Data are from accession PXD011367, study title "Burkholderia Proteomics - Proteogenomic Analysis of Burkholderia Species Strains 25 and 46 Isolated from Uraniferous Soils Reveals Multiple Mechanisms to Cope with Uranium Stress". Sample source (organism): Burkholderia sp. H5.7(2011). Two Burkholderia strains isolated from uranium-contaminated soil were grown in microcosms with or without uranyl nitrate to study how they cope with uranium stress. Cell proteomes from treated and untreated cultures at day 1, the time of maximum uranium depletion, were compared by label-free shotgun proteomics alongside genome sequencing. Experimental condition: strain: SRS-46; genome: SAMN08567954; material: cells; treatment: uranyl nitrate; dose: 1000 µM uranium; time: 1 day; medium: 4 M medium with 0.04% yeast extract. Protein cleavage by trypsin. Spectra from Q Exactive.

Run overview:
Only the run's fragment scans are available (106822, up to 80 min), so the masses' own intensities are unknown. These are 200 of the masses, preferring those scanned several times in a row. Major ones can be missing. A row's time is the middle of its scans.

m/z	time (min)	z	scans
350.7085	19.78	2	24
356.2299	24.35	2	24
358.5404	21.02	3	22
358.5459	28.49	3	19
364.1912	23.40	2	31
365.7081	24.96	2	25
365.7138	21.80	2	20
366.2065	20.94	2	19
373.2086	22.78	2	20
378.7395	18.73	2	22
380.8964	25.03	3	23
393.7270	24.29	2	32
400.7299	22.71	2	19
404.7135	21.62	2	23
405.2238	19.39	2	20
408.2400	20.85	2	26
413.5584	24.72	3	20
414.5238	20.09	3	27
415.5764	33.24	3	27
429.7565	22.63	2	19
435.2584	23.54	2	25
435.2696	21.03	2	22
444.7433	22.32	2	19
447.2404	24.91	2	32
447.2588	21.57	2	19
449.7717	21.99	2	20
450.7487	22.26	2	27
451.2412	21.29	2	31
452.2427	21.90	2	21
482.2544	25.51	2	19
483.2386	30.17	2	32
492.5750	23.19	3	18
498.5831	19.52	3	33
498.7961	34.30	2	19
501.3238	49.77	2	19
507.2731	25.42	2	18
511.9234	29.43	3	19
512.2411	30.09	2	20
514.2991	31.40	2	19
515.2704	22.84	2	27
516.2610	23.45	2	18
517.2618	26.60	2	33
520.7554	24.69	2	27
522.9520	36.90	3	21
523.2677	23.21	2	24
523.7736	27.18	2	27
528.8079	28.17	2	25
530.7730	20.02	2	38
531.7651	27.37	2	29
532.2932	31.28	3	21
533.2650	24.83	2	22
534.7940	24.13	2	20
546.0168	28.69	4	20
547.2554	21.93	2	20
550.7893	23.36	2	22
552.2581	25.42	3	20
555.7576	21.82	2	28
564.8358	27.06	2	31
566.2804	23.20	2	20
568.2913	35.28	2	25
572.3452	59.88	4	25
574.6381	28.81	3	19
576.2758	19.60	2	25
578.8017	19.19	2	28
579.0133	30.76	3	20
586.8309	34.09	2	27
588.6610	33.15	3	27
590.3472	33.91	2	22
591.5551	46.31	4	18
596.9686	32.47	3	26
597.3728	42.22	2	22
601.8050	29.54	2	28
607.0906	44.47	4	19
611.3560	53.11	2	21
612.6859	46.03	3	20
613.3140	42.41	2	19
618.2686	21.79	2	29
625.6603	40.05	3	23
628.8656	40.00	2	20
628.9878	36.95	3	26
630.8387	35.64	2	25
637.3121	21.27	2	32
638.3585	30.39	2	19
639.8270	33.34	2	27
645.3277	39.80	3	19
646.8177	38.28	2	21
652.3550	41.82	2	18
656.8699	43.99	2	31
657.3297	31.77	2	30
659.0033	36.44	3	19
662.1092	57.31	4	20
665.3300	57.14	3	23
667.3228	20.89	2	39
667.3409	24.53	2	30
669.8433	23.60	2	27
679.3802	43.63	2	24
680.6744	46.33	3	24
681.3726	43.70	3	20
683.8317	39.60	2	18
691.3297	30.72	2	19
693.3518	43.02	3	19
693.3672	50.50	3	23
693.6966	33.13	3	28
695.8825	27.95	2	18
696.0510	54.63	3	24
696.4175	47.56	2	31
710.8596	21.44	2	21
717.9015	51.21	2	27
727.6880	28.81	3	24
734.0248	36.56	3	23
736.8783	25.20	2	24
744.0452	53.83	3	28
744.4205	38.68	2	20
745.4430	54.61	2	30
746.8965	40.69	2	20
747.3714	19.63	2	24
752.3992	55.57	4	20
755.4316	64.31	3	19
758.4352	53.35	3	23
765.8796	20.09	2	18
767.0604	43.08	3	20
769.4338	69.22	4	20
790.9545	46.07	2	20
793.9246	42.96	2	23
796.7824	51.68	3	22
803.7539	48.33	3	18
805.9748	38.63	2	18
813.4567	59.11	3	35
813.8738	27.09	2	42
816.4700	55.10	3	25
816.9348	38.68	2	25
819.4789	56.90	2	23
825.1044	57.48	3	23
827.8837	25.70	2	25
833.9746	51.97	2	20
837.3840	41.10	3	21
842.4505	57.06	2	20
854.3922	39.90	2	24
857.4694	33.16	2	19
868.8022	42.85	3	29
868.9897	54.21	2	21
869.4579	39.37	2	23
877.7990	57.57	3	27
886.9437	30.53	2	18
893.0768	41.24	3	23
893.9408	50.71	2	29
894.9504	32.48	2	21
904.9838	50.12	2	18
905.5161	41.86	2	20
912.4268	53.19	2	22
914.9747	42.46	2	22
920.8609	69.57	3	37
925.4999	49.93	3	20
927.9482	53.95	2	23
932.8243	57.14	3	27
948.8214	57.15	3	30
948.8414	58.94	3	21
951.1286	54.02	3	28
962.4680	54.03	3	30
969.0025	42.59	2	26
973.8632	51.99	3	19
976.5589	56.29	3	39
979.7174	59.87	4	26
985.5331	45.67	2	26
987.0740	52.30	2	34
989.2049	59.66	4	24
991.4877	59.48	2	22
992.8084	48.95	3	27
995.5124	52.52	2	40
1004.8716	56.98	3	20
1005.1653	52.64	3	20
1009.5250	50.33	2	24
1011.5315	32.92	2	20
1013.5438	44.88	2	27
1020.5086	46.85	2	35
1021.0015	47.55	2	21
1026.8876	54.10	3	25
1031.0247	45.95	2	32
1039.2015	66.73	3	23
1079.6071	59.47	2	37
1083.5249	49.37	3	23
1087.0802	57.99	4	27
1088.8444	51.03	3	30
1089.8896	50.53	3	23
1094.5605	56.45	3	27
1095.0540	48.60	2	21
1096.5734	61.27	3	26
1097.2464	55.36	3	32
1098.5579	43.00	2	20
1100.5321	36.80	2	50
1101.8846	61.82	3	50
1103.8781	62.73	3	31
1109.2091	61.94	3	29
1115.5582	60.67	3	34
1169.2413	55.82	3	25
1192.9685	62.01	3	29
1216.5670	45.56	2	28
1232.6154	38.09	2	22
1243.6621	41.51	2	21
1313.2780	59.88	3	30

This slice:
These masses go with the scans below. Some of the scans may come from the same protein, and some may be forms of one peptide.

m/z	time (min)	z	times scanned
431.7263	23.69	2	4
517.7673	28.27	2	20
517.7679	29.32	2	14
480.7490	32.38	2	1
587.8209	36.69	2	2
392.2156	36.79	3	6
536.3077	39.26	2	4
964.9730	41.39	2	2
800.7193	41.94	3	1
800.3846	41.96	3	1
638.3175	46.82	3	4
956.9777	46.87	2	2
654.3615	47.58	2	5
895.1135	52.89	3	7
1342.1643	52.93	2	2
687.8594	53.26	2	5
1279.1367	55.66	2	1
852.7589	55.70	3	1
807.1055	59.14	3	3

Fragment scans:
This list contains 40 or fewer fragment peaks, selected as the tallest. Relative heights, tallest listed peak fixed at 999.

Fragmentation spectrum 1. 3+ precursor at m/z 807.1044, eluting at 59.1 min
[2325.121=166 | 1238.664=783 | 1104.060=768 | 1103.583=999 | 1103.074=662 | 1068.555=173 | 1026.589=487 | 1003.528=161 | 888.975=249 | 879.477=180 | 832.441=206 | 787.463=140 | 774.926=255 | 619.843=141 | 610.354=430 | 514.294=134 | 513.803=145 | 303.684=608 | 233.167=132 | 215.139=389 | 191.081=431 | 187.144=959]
Peak labels:
| m/z | ion |
|---|---|
| 1103.583 | y21++ iso1 |
| 187.144 | a2 |
| 1103.074 | y21++ |
| 610.354 | y12++ |
| 215.139 | b2 |
| 774.926 | y15++ |
| 888.975 | y17++ |
| 832.441 | y16++ |
| 879.477 | y9 |
Top candidate: TIAEDILDTLDRIAPHAAALGSR
Match confidence: probable
Other contenders: none

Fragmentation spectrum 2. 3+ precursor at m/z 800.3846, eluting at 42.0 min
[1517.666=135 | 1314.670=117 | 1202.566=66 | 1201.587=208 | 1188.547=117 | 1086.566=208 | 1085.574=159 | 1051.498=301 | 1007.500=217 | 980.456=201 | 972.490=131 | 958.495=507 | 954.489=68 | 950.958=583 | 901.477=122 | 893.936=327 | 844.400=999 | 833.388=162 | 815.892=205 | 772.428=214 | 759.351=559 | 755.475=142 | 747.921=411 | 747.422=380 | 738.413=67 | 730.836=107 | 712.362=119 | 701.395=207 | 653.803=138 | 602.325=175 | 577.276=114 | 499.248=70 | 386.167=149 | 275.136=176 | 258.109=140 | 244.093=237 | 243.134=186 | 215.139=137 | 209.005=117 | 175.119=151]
Peak labels:
| m/z | ion |
|---|---|
| 844.400 | y16++ |
| 950.958 | y18++ |
| 759.351 | y14++ |
| 893.936 | y17++ |
| 244.093 | DQ internal |
| 1007.500 | y19++ |
| 815.892 | y15++ |
| 175.119 | y1 |
| 386.167 | b4 |
| 258.109 | b3 |
| 712.362 | b7 |
| 499.248 | b5 |
Top candidate: AADQLNVGLAGGGTHAFQQWSDR
Match confidence: probable
Other contenders: none
Probably mixed in: IEVGKENTTIIDGAGEAVNIEAR [z=3] - b2 243.134, y5 602.325, y6 701.395, y7 772.428, y8 901.477, y9 958.495, y12 1201.587, y13 1314.670

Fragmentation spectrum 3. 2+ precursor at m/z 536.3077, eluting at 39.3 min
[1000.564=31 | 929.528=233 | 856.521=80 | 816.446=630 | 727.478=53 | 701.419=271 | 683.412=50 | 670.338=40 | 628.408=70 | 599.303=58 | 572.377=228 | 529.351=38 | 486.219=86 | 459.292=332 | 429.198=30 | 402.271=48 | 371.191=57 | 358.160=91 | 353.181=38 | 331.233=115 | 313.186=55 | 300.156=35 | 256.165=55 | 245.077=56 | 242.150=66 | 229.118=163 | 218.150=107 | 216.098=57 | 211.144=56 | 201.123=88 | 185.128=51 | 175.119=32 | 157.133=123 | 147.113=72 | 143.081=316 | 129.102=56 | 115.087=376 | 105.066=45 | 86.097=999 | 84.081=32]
Peak labels:
| m/z | ion |
|---|---|
| 86.097 | immonium L/I |
| 816.446 | y8 |
| 115.087 | a2 |
| 459.292 | y5 |
| 143.081 | b2 |
| 701.419 | y7 |
| 929.528 | y9 |
| 572.377 | y6 |
| 229.118 | LD internal |
| 157.133 | AL-CO internal |
| 331.233 | y3 |
| 218.150 | y2 |
| 358.160 | LDE internal |
| 201.123 | y2-NH3 |
| 147.113 | y1 |
| 242.150 | IGA internal |
| 371.191 | b4 |
| 129.102 | y1-H2O |
| 245.077 | DE internal |
| 256.165 | b3 |
| 313.186 | GALA internal |
| 185.128 | AL internal |
| 683.412 | y7-H2O |
| 402.271 | y4 |
| 670.338 | b7 |
| 353.181 | b4-H2O |
| 300.156 | ALD internal |
| 84.081 | immonium K-NH3 |
| 1000.564 | y10 |
| 429.198 | ALDE internal |
Top candidate: AALDEIGALAK
Match confidence: confident
Other contenders: none

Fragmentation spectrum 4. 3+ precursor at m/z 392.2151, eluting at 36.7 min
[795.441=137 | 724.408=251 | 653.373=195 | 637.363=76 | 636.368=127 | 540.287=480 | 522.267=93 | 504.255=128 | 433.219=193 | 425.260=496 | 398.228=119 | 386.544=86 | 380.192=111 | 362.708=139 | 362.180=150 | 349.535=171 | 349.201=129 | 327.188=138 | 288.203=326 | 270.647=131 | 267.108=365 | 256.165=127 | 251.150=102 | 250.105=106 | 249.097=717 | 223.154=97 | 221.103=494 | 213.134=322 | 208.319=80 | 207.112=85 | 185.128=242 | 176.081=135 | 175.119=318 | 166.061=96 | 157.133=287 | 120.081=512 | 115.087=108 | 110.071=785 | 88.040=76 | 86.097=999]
Peak labels:
| m/z | ion |
|---|---|
| 86.097 | immonium L/I |
| 110.071 | immonium H |
| 249.097 | b2-H2O |
| 425.260 | y3 |
| 540.287 | y4 |
| 267.108 | b2 |
| 288.203 | y2 |
| 213.134 | y3++ |
| 175.119 | y1 |
| 157.133 | LA-CO internal |
| 724.408 | y6 |
| 185.128 | LA internal |
| 653.373 | y5 |
| 433.219 | b4-H2O |
| 362.180 | b3-H2O |
| 362.708 | y6++ |
| 327.188 | y5++ |
| 795.441 | y7 |
| 270.647 | y4++ |
| 349.201 | y9+++ |
| 504.255 | b5-H2O |
| 256.165 | LAA internal |
| 398.228 | y7++ |
| 380.192 | b3 |
| 251.150 | HL internal |
| 223.154 | HL-CO internal |
| 522.267 | b5 |
| 88.040 | immonium D |
Top candidate: EHLAALDHLR
Match confidence: confident
Other contenders: none

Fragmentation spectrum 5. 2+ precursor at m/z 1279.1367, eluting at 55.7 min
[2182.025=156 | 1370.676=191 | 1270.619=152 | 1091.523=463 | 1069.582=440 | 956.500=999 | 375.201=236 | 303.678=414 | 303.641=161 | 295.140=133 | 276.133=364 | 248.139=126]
Peak labels:
| m/z | ion |
|---|---|
| 956.500 | y8 |
| 1091.523 | y19++ |
| 1069.582 | y9 |
| 276.133 | b2 |
| 375.201 | b3 |
| 1370.676 | y11 |
| 2182.025 | y19 |
| 248.139 | a2 |
Top candidate: QFVPAGSIEEQWDIPELEEALR with an M+1 precursor
Match confidence: possible
Other contenders: none

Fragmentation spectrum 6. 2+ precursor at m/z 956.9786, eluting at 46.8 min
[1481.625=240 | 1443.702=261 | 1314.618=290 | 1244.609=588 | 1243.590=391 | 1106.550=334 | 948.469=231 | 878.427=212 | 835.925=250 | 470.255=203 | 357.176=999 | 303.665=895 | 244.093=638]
Peak labels:
| m/z | ion |
|---|---|
| 357.176 | b3 |
| 244.093 | b2 |
| 1243.590 | y11 |
| 1106.550 | y10 |
| 1443.702 | y13 |
| 948.469 | precursor-NH3++ |
| 878.427 | y8 |
| 470.255 | b4 |
Top candidate: NELLEAHDITETIGAMR
Match confidence: probable
Other contenders: none

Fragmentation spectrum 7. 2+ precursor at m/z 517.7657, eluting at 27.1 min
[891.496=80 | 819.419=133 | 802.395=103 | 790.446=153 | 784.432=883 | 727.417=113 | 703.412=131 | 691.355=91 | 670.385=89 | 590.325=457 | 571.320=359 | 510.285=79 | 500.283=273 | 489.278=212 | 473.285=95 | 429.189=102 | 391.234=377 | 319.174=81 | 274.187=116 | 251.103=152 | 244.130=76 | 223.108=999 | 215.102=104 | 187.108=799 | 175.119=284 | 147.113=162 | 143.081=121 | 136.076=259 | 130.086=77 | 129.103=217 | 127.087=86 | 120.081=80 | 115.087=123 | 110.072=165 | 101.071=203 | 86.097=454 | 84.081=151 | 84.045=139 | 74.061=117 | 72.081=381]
Peak labels:
| m/z | ion |
|---|---|
| 223.108 | a2 |
| 784.432 | y8 |
| 72.081 | immonium V |
| 571.320 | y5 |
| 175.119 | y1 |
| 500.283 | y4 |
| 136.076 | immonium Y |
| 251.103 | b2 |
| 84.045 | immonium E-H2O |
| 274.187 | y2 |
| 727.417 | y7 |
| 670.385 | y6 |
Top candidate: SYGGVAPEVR
Match confidence: confident
Other contenders: none
Probably mixed in: AATSLTGISGR [z=2] - b2 143.081, b3 244.130, y3 319.174, y5 489.278, y6 590.325, y7 703.412, y8 790.446, y9 891.496

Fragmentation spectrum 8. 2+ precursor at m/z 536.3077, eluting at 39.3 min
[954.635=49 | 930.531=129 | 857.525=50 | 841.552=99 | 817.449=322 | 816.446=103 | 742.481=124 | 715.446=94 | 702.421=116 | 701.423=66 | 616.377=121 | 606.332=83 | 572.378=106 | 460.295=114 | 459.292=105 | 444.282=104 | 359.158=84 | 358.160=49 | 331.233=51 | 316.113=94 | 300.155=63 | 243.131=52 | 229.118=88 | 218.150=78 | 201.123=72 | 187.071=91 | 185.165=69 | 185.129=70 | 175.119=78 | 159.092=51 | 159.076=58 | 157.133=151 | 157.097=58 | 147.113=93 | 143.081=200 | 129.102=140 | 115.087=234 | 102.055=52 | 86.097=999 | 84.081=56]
Same precursor as scan 3 and at about the same time. The peaks in common include scan 3's b2, y1, y2, y3, y5, y6, y7 and y8.
Peak labels:
| m/z | ion |
|---|---|
| 86.097 | immonium L/I |
| 115.087 | a2 |
| 143.081 | b2 |
| 157.133 | AL-CO internal |
| 129.102 | y1-H2O |
| 572.378 | y6 |
| 459.292 | y5 |
| 816.446 | y8 |
| 147.113 | y1 |
| 229.118 | LD internal |
| 218.150 | y2 |
| 201.123 | y2-NH3 |
| 185.129 | AL internal |
| 701.423 | y7 |
| 300.155 | ALD internal |
| 84.081 | immonium K-NH3 |
| 102.055 | immonium E |
| 331.233 | y3 |
| 358.160 | LDE internal |
Top candidate: AALDEIGALAK
Match confidence: confident
Other contenders: none

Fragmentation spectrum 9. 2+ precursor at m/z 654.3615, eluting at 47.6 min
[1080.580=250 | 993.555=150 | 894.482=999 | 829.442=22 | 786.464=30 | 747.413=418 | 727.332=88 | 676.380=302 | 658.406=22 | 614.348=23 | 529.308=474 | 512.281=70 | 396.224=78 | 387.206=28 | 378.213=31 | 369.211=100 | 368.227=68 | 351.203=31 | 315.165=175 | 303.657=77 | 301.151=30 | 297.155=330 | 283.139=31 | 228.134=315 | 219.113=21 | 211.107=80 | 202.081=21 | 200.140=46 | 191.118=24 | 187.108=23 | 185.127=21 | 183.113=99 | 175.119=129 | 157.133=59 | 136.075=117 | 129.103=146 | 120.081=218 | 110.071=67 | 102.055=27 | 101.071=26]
Peak labels:
| m/z | ion |
|---|---|
| 894.482 | y8 |
| 529.308 | y5 |
| 747.413 | y7 |
| 297.155 | b3-H2O |
| 228.134 | b2 |
| 676.380 | y6 |
| 1080.580 | y10 |
| 120.081 | immonium F |
| 315.165 | b3 |
| 993.555 | y9 |
| 175.119 | y1 |
| 211.107 | b2-NH3 |
| 396.224 | b4-H2O |
| 512.281 | y5-NH3 |
| 200.140 | a2 |
| 283.139 | NSV-H2O internal |
| 301.151 | NSV internal |
| 191.118 | FA-CO internal |
| 187.108 | SV internal |
| 219.113 | FA internal |
| 202.081 | NS internal |
Top candidate: LNSVFAFPLSGR
Match confidence: confident
Other contenders: none

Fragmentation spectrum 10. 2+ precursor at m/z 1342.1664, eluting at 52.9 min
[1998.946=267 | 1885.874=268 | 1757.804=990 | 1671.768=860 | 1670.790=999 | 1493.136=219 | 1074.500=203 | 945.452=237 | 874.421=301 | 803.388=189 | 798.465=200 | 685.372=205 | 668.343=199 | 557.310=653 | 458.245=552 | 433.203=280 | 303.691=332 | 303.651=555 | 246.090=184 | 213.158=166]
Peak labels:
| m/z | ion |
|---|---|
| 1670.790 | y14 |
| 1757.804 | y15 |
| 557.310 | b5 |
| 458.245 | b4 |
| 874.421 | y7 |
| 433.203 | y3 |
| 1885.874 | y16 |
| 1998.946 | y17 |
| 945.452 | y8 |
| 685.372 | b6 |
| 1074.500 | y9 |
| 798.465 | b7 |
| 668.343 | b6-NH3 |
| 803.388 | y6 |
| 246.090 | MN internal |
| 213.158 | b2 |
Top candidate: IVMNVQIQSPEQLEEAAEQIEER
Match confidence: confident
Other contenders: none

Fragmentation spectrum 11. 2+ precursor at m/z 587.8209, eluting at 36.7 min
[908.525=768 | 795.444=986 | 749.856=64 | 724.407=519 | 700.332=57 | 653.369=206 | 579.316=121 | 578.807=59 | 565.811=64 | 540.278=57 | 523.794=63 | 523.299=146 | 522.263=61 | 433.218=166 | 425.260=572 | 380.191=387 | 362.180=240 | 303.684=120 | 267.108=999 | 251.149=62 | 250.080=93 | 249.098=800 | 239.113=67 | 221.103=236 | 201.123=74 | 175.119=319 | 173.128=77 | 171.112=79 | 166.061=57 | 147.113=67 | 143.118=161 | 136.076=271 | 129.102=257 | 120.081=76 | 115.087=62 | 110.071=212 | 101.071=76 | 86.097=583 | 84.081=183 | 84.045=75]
The same neutral mass as scan 4, at another charge and at about the same time. The peaks in common include scan 4's b2, b3, b5, y1, y3, y5, y6 and y7.
Peak labels:
| m/z | ion |
|---|---|
| 267.108 | b2 |
| 795.444 | y7 |
| 249.098 | b2-H2O |
| 908.525 | y8 |
| 86.097 | immonium L/I |
| 425.260 | y3 |
| 724.407 | y6 |
| 380.191 | b3 |
| 175.119 | y1 |
| 362.180 | b3-H2O |
| 110.071 | immonium H |
| 653.369 | y5 |
| 433.218 | b4-H2O |
| 523.299 | y9++ |
| 84.045 | immonium E-H2O |
| 239.113 | a2 |
| 251.149 | HL internal |
| 522.263 | b5 |
| 578.807 | precursor-H2O++ |
Top candidate: EHLAALDHLR
Match confidence: confident
Other contenders: none

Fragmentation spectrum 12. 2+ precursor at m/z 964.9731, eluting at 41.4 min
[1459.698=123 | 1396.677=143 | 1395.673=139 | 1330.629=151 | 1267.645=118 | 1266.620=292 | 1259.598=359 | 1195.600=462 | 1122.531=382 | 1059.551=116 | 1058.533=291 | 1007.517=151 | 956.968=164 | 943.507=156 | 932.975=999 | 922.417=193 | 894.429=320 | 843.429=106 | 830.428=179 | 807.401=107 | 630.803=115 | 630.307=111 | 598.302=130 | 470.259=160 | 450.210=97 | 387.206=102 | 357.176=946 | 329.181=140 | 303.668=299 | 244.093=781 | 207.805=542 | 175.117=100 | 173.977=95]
Compared with scan 6, this peptide measures about 15.99 Da heavier. The peaks in common include scan 6's b2, b3 and b4. Moved by the same mass: scan 6's y8 to 894.429, y10 to 1122.531, y11 to 1259.598, y13 to 1459.698.
Peak labels:
| m/z | ion |
|---|---|
| 932.975 | precursor-CH4SO++ |
| 357.176 | b3 |
| 244.093 | b2 |
| 1195.600 | y11-CH4SO |
| 1122.531 | y10 |
| 1259.598 | y11 |
| 894.429 | y8 |
| 922.417 | b8 |
| 830.428 | y8-CH4SO |
| 470.259 | b4 |
| 1330.629 | y12 |
| 1007.517 | y9 |
| 1396.677 | y13-CH4SO iso1 |
| 329.181 | a3 |
| 1395.673 | y13-CH4SO |
| 598.302 | y11-CH4SO++ |
| 1459.698 | y13 |
| 630.803 | y11++ iso1 |
| 630.307 | y11++ |
| 807.401 | b7 |
| 843.429 | y15++ |
| 175.117 | y1 |
| 450.210 | y4 |
Top candidate: NELLEAHDITETIGAM(ox)R
Match confidence: confident
Other contenders: none

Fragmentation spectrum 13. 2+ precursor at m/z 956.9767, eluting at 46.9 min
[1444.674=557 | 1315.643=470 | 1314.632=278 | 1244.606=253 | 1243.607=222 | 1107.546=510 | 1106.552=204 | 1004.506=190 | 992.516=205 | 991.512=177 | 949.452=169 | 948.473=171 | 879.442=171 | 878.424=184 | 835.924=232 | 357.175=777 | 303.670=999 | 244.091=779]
Same precursor as scan 6 and at about the same time. Shared peaks include scan 6's b2, b3, y8, y10 and y11.
Peak labels:
| m/z | ion |
|---|---|
| 244.091 | b2 |
| 357.175 | b3 |
| 1314.632 | y12 |
| 1244.606 | y11 iso1 |
| 1243.607 | y11 |
| 992.516 | y9 iso1 |
| 1106.552 | y10 |
| 878.424 | y8 |
| 991.512 | y9 |
| 948.473 | precursor-NH3++ |
Top candidate: NELLEAHDITETIGAMR
Match confidence: probable
Other contenders: none

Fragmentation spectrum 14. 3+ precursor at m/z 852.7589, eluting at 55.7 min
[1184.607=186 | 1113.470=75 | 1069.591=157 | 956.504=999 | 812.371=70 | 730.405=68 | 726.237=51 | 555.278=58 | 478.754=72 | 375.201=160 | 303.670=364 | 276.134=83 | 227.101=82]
Peak labels:
| m/z | ion |
|---|---|
| 956.504 | y8 |
| 1184.607 | y10 |
| 375.201 | b3 |
| 1069.591 | y9 |
| 276.134 | b2 |
| 227.101 | PE internal |
| 478.754 | y8++ |
| 730.405 | y6 |
| 555.278 | PAGSIE internal |
Top candidate: QFVPAGSIEEQWDIPELEEALR
Match confidence: probable
Other contenders: none

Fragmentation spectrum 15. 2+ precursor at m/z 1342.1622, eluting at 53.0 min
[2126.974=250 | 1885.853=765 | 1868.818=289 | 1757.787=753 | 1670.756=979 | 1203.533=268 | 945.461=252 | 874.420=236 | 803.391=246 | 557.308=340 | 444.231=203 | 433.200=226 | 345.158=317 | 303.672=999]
Same precursor as scan 10 and at about the same time. Recurring here: scan 10's b5, y3, y6, y7, y8, y14, y15 and y16.
Peak labels:
| m/z | ion |
|---|---|
| 1670.756 | y14 |
| 1885.853 | y16 |
| 1757.787 | y15 |
| 557.308 | b5 |
| 345.158 | VMN internal |
| 1868.818 | y16-NH3 |
| 1203.533 | y10 |
| 945.461 | y8 |
| 2126.974 | y18 |
| 803.391 | y6 |
| 874.420 | y7 |
| 433.200 | y3 |
Top candidate: IVMNVQIQSPEQLEEAAEQIEER
Match confidence: probable
Other contenders: none

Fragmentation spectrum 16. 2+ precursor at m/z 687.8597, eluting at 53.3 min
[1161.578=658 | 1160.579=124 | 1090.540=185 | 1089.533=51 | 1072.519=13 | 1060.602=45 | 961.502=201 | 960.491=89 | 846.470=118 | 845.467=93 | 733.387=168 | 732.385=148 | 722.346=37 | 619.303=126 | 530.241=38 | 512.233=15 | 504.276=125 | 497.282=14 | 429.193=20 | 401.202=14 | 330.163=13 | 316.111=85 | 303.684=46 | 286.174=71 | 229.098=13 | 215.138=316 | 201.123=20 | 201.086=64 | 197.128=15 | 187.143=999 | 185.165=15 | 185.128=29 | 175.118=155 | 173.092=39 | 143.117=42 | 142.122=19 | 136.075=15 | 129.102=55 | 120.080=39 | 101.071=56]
Peak labels:
| m/z | ion |
|---|---|
| 187.143 | a2 |
| 215.138 | b2 |
| 175.118 | y1 |
| 732.385 | y6 |
| 619.303 | y5 |
| 504.276 | y4 |
| 1160.579 | y10 |
| 845.467 | y7 |
| 960.491 | y8 |
| 316.111 | AED internal |
| 286.174 | b3 |
| 201.086 | AE internal |
| 1089.533 | y9 |
| 173.092 | AE-CO internal |
| 530.241 | b5 |
| 185.128 | IA internal |
| 429.193 | IAED internal |
| 197.128 | b2-H2O |
| 512.233 | b5-H2O |
| 330.163 | LDT internal |
| 1072.519 | y9-NH3 |
Top candidate: TIAEDILDTLDR
Match confidence: confident
Other contenders: none

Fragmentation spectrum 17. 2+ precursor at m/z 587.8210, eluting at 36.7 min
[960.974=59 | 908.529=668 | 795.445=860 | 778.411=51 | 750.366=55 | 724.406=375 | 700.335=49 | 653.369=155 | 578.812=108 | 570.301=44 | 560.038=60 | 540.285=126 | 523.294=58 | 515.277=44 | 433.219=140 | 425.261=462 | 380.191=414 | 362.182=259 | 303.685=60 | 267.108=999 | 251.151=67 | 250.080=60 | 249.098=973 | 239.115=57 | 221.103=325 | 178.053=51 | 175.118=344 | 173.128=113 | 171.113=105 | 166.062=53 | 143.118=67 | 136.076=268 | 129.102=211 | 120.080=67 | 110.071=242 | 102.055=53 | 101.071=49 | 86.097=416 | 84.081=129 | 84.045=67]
The same precursor as scan 11 and at about the same time. Shared peaks include scan 11's b3, y1, y3, y5, y6, y7, y8 and y9++.
Peak labels:
| m/z | ion |
|---|---|
| 267.108 | b2 |
| 249.098 | b2-H2O |
| 795.445 | y7 |
| 908.529 | y8 |
| 425.261 | y3 |
| 86.097 | immonium L/I |
| 380.191 | b3 |
| 724.406 | y6 |
| 175.118 | y1 |
| 362.182 | b3-H2O |
| 110.071 | immonium H |
| 653.369 | y5 |
| 433.219 | b4-H2O |
| 540.285 | y4 |
| 578.812 | precursor-H2O++ |
| 251.151 | HL internal |
| 84.045 | immonium E-H2O |
| 523.294 | y9++ |
| 239.115 | a2 |
| 750.366 | b7 |
| 102.055 | a1 |
| 778.411 | y7-NH3 |
Top candidate: EHLAALDHLR
Match confidence: confident
Other contenders: none

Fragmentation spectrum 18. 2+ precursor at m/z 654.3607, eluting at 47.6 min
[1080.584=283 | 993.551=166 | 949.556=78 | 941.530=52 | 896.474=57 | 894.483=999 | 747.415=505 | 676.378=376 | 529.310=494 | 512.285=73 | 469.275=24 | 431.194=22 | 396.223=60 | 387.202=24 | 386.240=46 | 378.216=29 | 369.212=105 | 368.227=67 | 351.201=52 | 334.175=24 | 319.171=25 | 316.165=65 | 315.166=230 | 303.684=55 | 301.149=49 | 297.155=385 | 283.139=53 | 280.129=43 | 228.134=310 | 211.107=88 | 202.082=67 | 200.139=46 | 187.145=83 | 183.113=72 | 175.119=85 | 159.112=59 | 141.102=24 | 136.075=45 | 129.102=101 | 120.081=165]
The same precursor as scan 9 and at about the same time. The peaks in common include that scan's b3, y1, y5, y6, y7, y8, y9 and y10.
Peak labels:
| m/z | ion |
|---|---|
| 894.483 | y8 |
| 747.415 | y7 |
| 529.310 | y5 |
| 297.155 | b3-H2O |
| 676.378 | y6 |
| 228.134 | b2 |
| 1080.584 | y10 |
| 315.166 | b3 |
| 993.551 | y9 |
| 120.081 | immonium F |
| 211.107 | b2-NH3 |
| 175.119 | y1 |
| 512.285 | y5-NH3 |
| 202.082 | NS internal |
| 316.165 | AFP internal |
| 396.223 | b4-H2O |
| 283.139 | NSV-H2O internal |
| 301.149 | NSV internal |
| 200.139 | a2 |
| 319.171 | y3 |
| 334.175 | SVF internal |
Top candidate: LNSVFAFPLSGR
Match confidence: confident
Other contenders: none

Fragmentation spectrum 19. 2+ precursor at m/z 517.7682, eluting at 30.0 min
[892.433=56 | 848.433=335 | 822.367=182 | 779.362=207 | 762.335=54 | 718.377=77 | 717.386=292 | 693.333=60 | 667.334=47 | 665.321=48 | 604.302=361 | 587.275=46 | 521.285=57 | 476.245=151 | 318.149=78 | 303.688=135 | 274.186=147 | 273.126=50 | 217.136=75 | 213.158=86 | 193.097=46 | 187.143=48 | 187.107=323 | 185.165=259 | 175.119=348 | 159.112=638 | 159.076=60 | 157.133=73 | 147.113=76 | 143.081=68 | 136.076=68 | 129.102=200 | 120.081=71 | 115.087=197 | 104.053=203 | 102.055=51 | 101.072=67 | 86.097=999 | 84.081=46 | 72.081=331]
Peak labels:
| m/z | ion |
|---|---|
| 86.097 | immonium L/I |
| 159.112 | a2 |
| 604.302 | y5 |
| 175.119 | y1 |
| 848.433 | y7 |
| 72.081 | immonium V |
| 187.107 | b2 |
| 717.386 | y6 |
| 104.053 | immonium M |
| 476.245 | y4 |
| 318.149 | b3 |
| 101.072 | immonium Q |
| 587.275 | y5-NH3 |
Top candidate: SVMLQSVDR
Match confidence: confident
Other contenders: none

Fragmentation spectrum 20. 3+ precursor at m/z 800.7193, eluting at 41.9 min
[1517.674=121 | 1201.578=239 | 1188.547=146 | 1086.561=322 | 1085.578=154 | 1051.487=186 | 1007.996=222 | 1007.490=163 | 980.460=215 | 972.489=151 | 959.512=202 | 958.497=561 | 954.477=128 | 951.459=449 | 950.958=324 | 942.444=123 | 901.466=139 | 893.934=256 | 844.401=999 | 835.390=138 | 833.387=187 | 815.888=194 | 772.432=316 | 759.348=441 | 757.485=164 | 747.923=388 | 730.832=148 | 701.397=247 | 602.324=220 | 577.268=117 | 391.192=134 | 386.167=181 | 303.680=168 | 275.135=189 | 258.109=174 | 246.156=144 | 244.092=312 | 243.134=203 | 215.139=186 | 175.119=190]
Against scan 2, this peptide measures about 1.00 Da heavier. Shared peaks include that scan's b3, b4, y1, y14++, y15++, y16++ and y17++. Moved by the same mass, divided by the ion's charge: that scan's y18++ to 951.459, y19++ to 1007.996.
Peak labels:
| m/z | ion |
|---|---|
| 844.401 | y16++ |
| 951.459 | y18++ |
| 759.348 | y14++ |
| 893.934 | y17++ |
| 1007.996 | y19++ |
| 815.888 | y15++ |
| 175.119 | y1 |
| 386.167 | b4 |
| 258.109 | b3 |
| 835.390 | y16-H2O++ |
| 942.444 | y18-H2O++ |
| 1517.674 | y14 |
Top candidate: AADQLN(deam)VGLAGGGTHAFQQWSDR
Match confidence: likely
Other contenders: AADQLNVGLAGGGTHAFQQWSDR with an M+1 precursor (unlikely)
Deamidation and a 13C precursor both add about 1 Da.

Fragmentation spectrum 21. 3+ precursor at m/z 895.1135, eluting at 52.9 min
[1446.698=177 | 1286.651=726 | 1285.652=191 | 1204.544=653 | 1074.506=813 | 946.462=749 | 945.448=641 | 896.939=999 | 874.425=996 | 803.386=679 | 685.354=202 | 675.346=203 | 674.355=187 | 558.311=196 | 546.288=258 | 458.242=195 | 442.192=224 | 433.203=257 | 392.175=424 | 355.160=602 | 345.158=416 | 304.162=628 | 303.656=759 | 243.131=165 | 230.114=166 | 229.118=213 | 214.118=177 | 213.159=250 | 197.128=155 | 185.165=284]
The same neutral mass as scan 10, in a different charge state and at about the same time. Recurring here: scan 10's b2, b4, y3, y6, y7 and y9.
Peak labels:
| m/z | ion |
|---|---|
| 874.425 | y7 |
| 1074.506 | y9 |
| 803.386 | y6 |
| 304.162 | y2 |
| 355.160 | PEQ internal |
| 345.158 | VMN internal |
| 185.165 | a2 |
| 546.288 | y4 |
| 433.203 | y3 |
| 213.159 | b2 |
| 442.192 | QSPE internal |
| 458.242 | b4 |
| 214.118 | NV internal |
| 243.131 | LE internal |
Top candidate: IVMNVQIQSPEQLEEAAEQIEER
Match confidence: probable
Other contenders: none

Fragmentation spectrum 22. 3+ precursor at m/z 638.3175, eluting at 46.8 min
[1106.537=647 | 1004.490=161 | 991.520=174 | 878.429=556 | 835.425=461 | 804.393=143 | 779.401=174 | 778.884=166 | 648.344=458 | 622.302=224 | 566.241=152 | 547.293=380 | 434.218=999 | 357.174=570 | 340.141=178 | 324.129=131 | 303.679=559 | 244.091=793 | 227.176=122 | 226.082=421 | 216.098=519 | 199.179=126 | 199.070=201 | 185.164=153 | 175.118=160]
The same neutral mass as scan 13, in a different charge state and at about the same time. Shared peaks include that scan's b2, b3, y8, y9 and y10.
Peak labels:
| m/z | ion |
|---|---|
| 434.218 | y4 |
| 244.091 | b2 |
| 1106.537 | y10 |
| 357.174 | b3 |
| 878.429 | y8 |
| 216.098 | a2 |
| 835.425 | y15++ |
| 648.344 | y6 |
| 226.082 | b2-H2O |
| 547.293 | y5 |
| 622.302 | y11++ |
| 991.520 | y9 |
| 778.884 | y14++ |
| 175.118 | y1 |
| 804.393 | b15++ |
| 324.129 | AHD internal |
Top candidate: NELLEAHDITETIGAMR
Match confidence: confident
Other contenders: none

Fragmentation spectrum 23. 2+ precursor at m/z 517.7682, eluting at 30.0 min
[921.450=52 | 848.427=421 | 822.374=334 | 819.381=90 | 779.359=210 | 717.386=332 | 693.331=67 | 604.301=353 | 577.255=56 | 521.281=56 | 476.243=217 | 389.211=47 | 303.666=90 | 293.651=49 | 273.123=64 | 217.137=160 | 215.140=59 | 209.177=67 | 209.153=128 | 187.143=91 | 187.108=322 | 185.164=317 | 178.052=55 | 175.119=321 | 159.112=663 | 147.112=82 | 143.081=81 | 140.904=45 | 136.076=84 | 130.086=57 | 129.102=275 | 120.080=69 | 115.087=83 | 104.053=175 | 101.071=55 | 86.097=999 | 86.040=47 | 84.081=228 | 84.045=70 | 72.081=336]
The same precursor as scan 19 and at about the same time. Shared peaks include that scan's b2, y1, y4, y5, y6 and y7.
Peak labels:
| m/z | ion |
|---|---|
| 86.097 | immonium L/I |
| 159.112 | a2 |
| 848.427 | y7 |
| 604.301 | y5 |
| 72.081 | immonium V |
| 717.386 | y6 |
| 187.108 | b2 |
| 175.119 | y1 |
| 476.243 | y4 |
| 104.053 | immonium M |
| 84.045 | immonium Q-NH3 |
| 273.123 | y2-NH3 |
| 101.071 | immonium Q |
| 293.651 | y5-H2O++ |
| 389.211 | y3 |
Top candidate: SVMLQSVDR
Match confidence: confident
Other contenders: none

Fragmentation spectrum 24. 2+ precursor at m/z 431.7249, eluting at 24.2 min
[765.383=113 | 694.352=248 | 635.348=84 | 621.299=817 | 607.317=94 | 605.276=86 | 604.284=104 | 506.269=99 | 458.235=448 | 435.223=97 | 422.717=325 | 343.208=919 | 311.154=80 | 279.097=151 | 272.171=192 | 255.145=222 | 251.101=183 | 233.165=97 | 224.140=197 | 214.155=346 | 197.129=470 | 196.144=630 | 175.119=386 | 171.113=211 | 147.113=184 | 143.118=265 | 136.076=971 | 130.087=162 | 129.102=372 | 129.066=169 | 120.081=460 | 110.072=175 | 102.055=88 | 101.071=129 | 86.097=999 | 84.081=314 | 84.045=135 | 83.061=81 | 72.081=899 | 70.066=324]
Peak labels:
| m/z | ion |
|---|---|
| 86.097 | immonium L/I |
| 136.076 | immonium Y |
| 343.208 | y3 |
| 621.299 | y5 |
| 458.235 | y4 |
| 175.119 | y1 |
| 214.155 | a2 |
| 422.717 | precursor-H2O++ |
| 70.066 | immonium P |
| 255.145 | y2-NH3 |
| 224.140 | b2-H2O |
| 272.171 | y2 |
| 251.101 | YD-CO internal |
| 279.097 | YD internal |
| 84.045 | immonium Q-NH3 |
| 101.071 | a1 |
| 311.154 | y5++ |
Top candidate: QIYDAPR
Match confidence: probable
Other contenders: none

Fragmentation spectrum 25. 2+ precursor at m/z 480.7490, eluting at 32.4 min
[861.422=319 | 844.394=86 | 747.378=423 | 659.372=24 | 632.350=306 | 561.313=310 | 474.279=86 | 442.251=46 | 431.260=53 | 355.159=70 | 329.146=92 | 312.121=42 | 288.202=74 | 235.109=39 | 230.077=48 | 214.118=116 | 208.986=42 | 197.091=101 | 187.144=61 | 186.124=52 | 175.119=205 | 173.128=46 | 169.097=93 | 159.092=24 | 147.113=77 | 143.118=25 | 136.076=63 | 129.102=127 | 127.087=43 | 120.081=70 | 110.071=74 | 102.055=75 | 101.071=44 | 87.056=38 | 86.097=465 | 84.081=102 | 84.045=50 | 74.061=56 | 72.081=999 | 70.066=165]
Peak labels:
| m/z | ion |
|---|---|
| 72.081 | immonium V |
| 86.097 | immonium L/I |
| 747.378 | y6 |
| 861.422 | y7 |
| 561.313 | y4 |
| 632.350 | y5 |
| 175.119 | y1 |
| 214.118 | b2 |
| 197.091 | b2-NH3 |
| 329.146 | b3 |
| 844.394 | y7-NH3 |
| 474.279 | y3 |
| 288.202 | y2 |
| 186.124 | a2 |
| 230.077 | ND internal |
| 312.121 | b3-NH3 |
| 87.056 | immonium N |
| 159.092 | immonium W |
Top candidate: VNDASWLR
Match confidence: confident
Other contenders: none

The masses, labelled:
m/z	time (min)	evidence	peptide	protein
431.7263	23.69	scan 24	QIYDAPR	ybdK
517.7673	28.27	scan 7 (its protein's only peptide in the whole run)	SYGGVAPEVR	TetR family transcriptional regulator (A0A2S8J3Y3) (rests on one peptide)
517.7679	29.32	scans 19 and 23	SVMLQSVDR	secA
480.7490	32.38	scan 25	VNDASWLR	ybdK
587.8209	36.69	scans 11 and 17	EHLAALDHLR	secA
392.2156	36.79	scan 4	EHLAALDHLR	secA
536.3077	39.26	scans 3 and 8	AALDEIGALAK	ybdK
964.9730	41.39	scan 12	NELLEAHDITETIGAM(ox)R	secA
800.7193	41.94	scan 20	AADQLN(deam)VGLAGGGTHAFQQWSDR (uncertain)	ybdK
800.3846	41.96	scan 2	AADQLNVGLAGGGTHAFQQWSDR	ybdK
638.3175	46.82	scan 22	NELLEAHDITETIGAMR	secA
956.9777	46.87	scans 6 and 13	NELLEAHDITETIGAMR	secA
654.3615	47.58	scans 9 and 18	LNSVFAFPLSGR	ybdK
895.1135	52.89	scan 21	IVMNVQIQSPEQLEEAAEQIEER	secA
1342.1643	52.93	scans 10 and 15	IVMNVQIQSPEQLEEAAEQIEER	secA
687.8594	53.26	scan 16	TIAEDILDTLDR	ybdK
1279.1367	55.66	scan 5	QFVPAGSIEEQWDIPELEEALR with an M+1 precursor (uncertain)	secA, if the peptide is right
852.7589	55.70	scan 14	QFVPAGSIEEQWDIPELEEALR	secA
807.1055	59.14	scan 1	TIAEDILDTLDRIAPHAAALGSR	ybdK

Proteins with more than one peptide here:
- Scans 1, 2, 3, 8, 9, 16, 18, 20, 24 and 25: 7 peptides of Putative glutamate--cysteine ligase 2 (ybdK, A0AA89CMV3, Burkholderia cepacia). These scans cover residues 86-115, 183-194, 306-339 and 342-349 of its 371 residues.
- Scans 4, 6, 10, 11, 12, 13, 14, 15, 17, 19, 21, 22 and 23: 5 peptides of Protein translocase subunit SecA (secA, A0AB73FRY0, Burkholderia ubonensis). These scans cover residues 674-690, 700-721, 775-783, 787-796 and 835-857 of its 932 residues. Scan 5 may belong here too.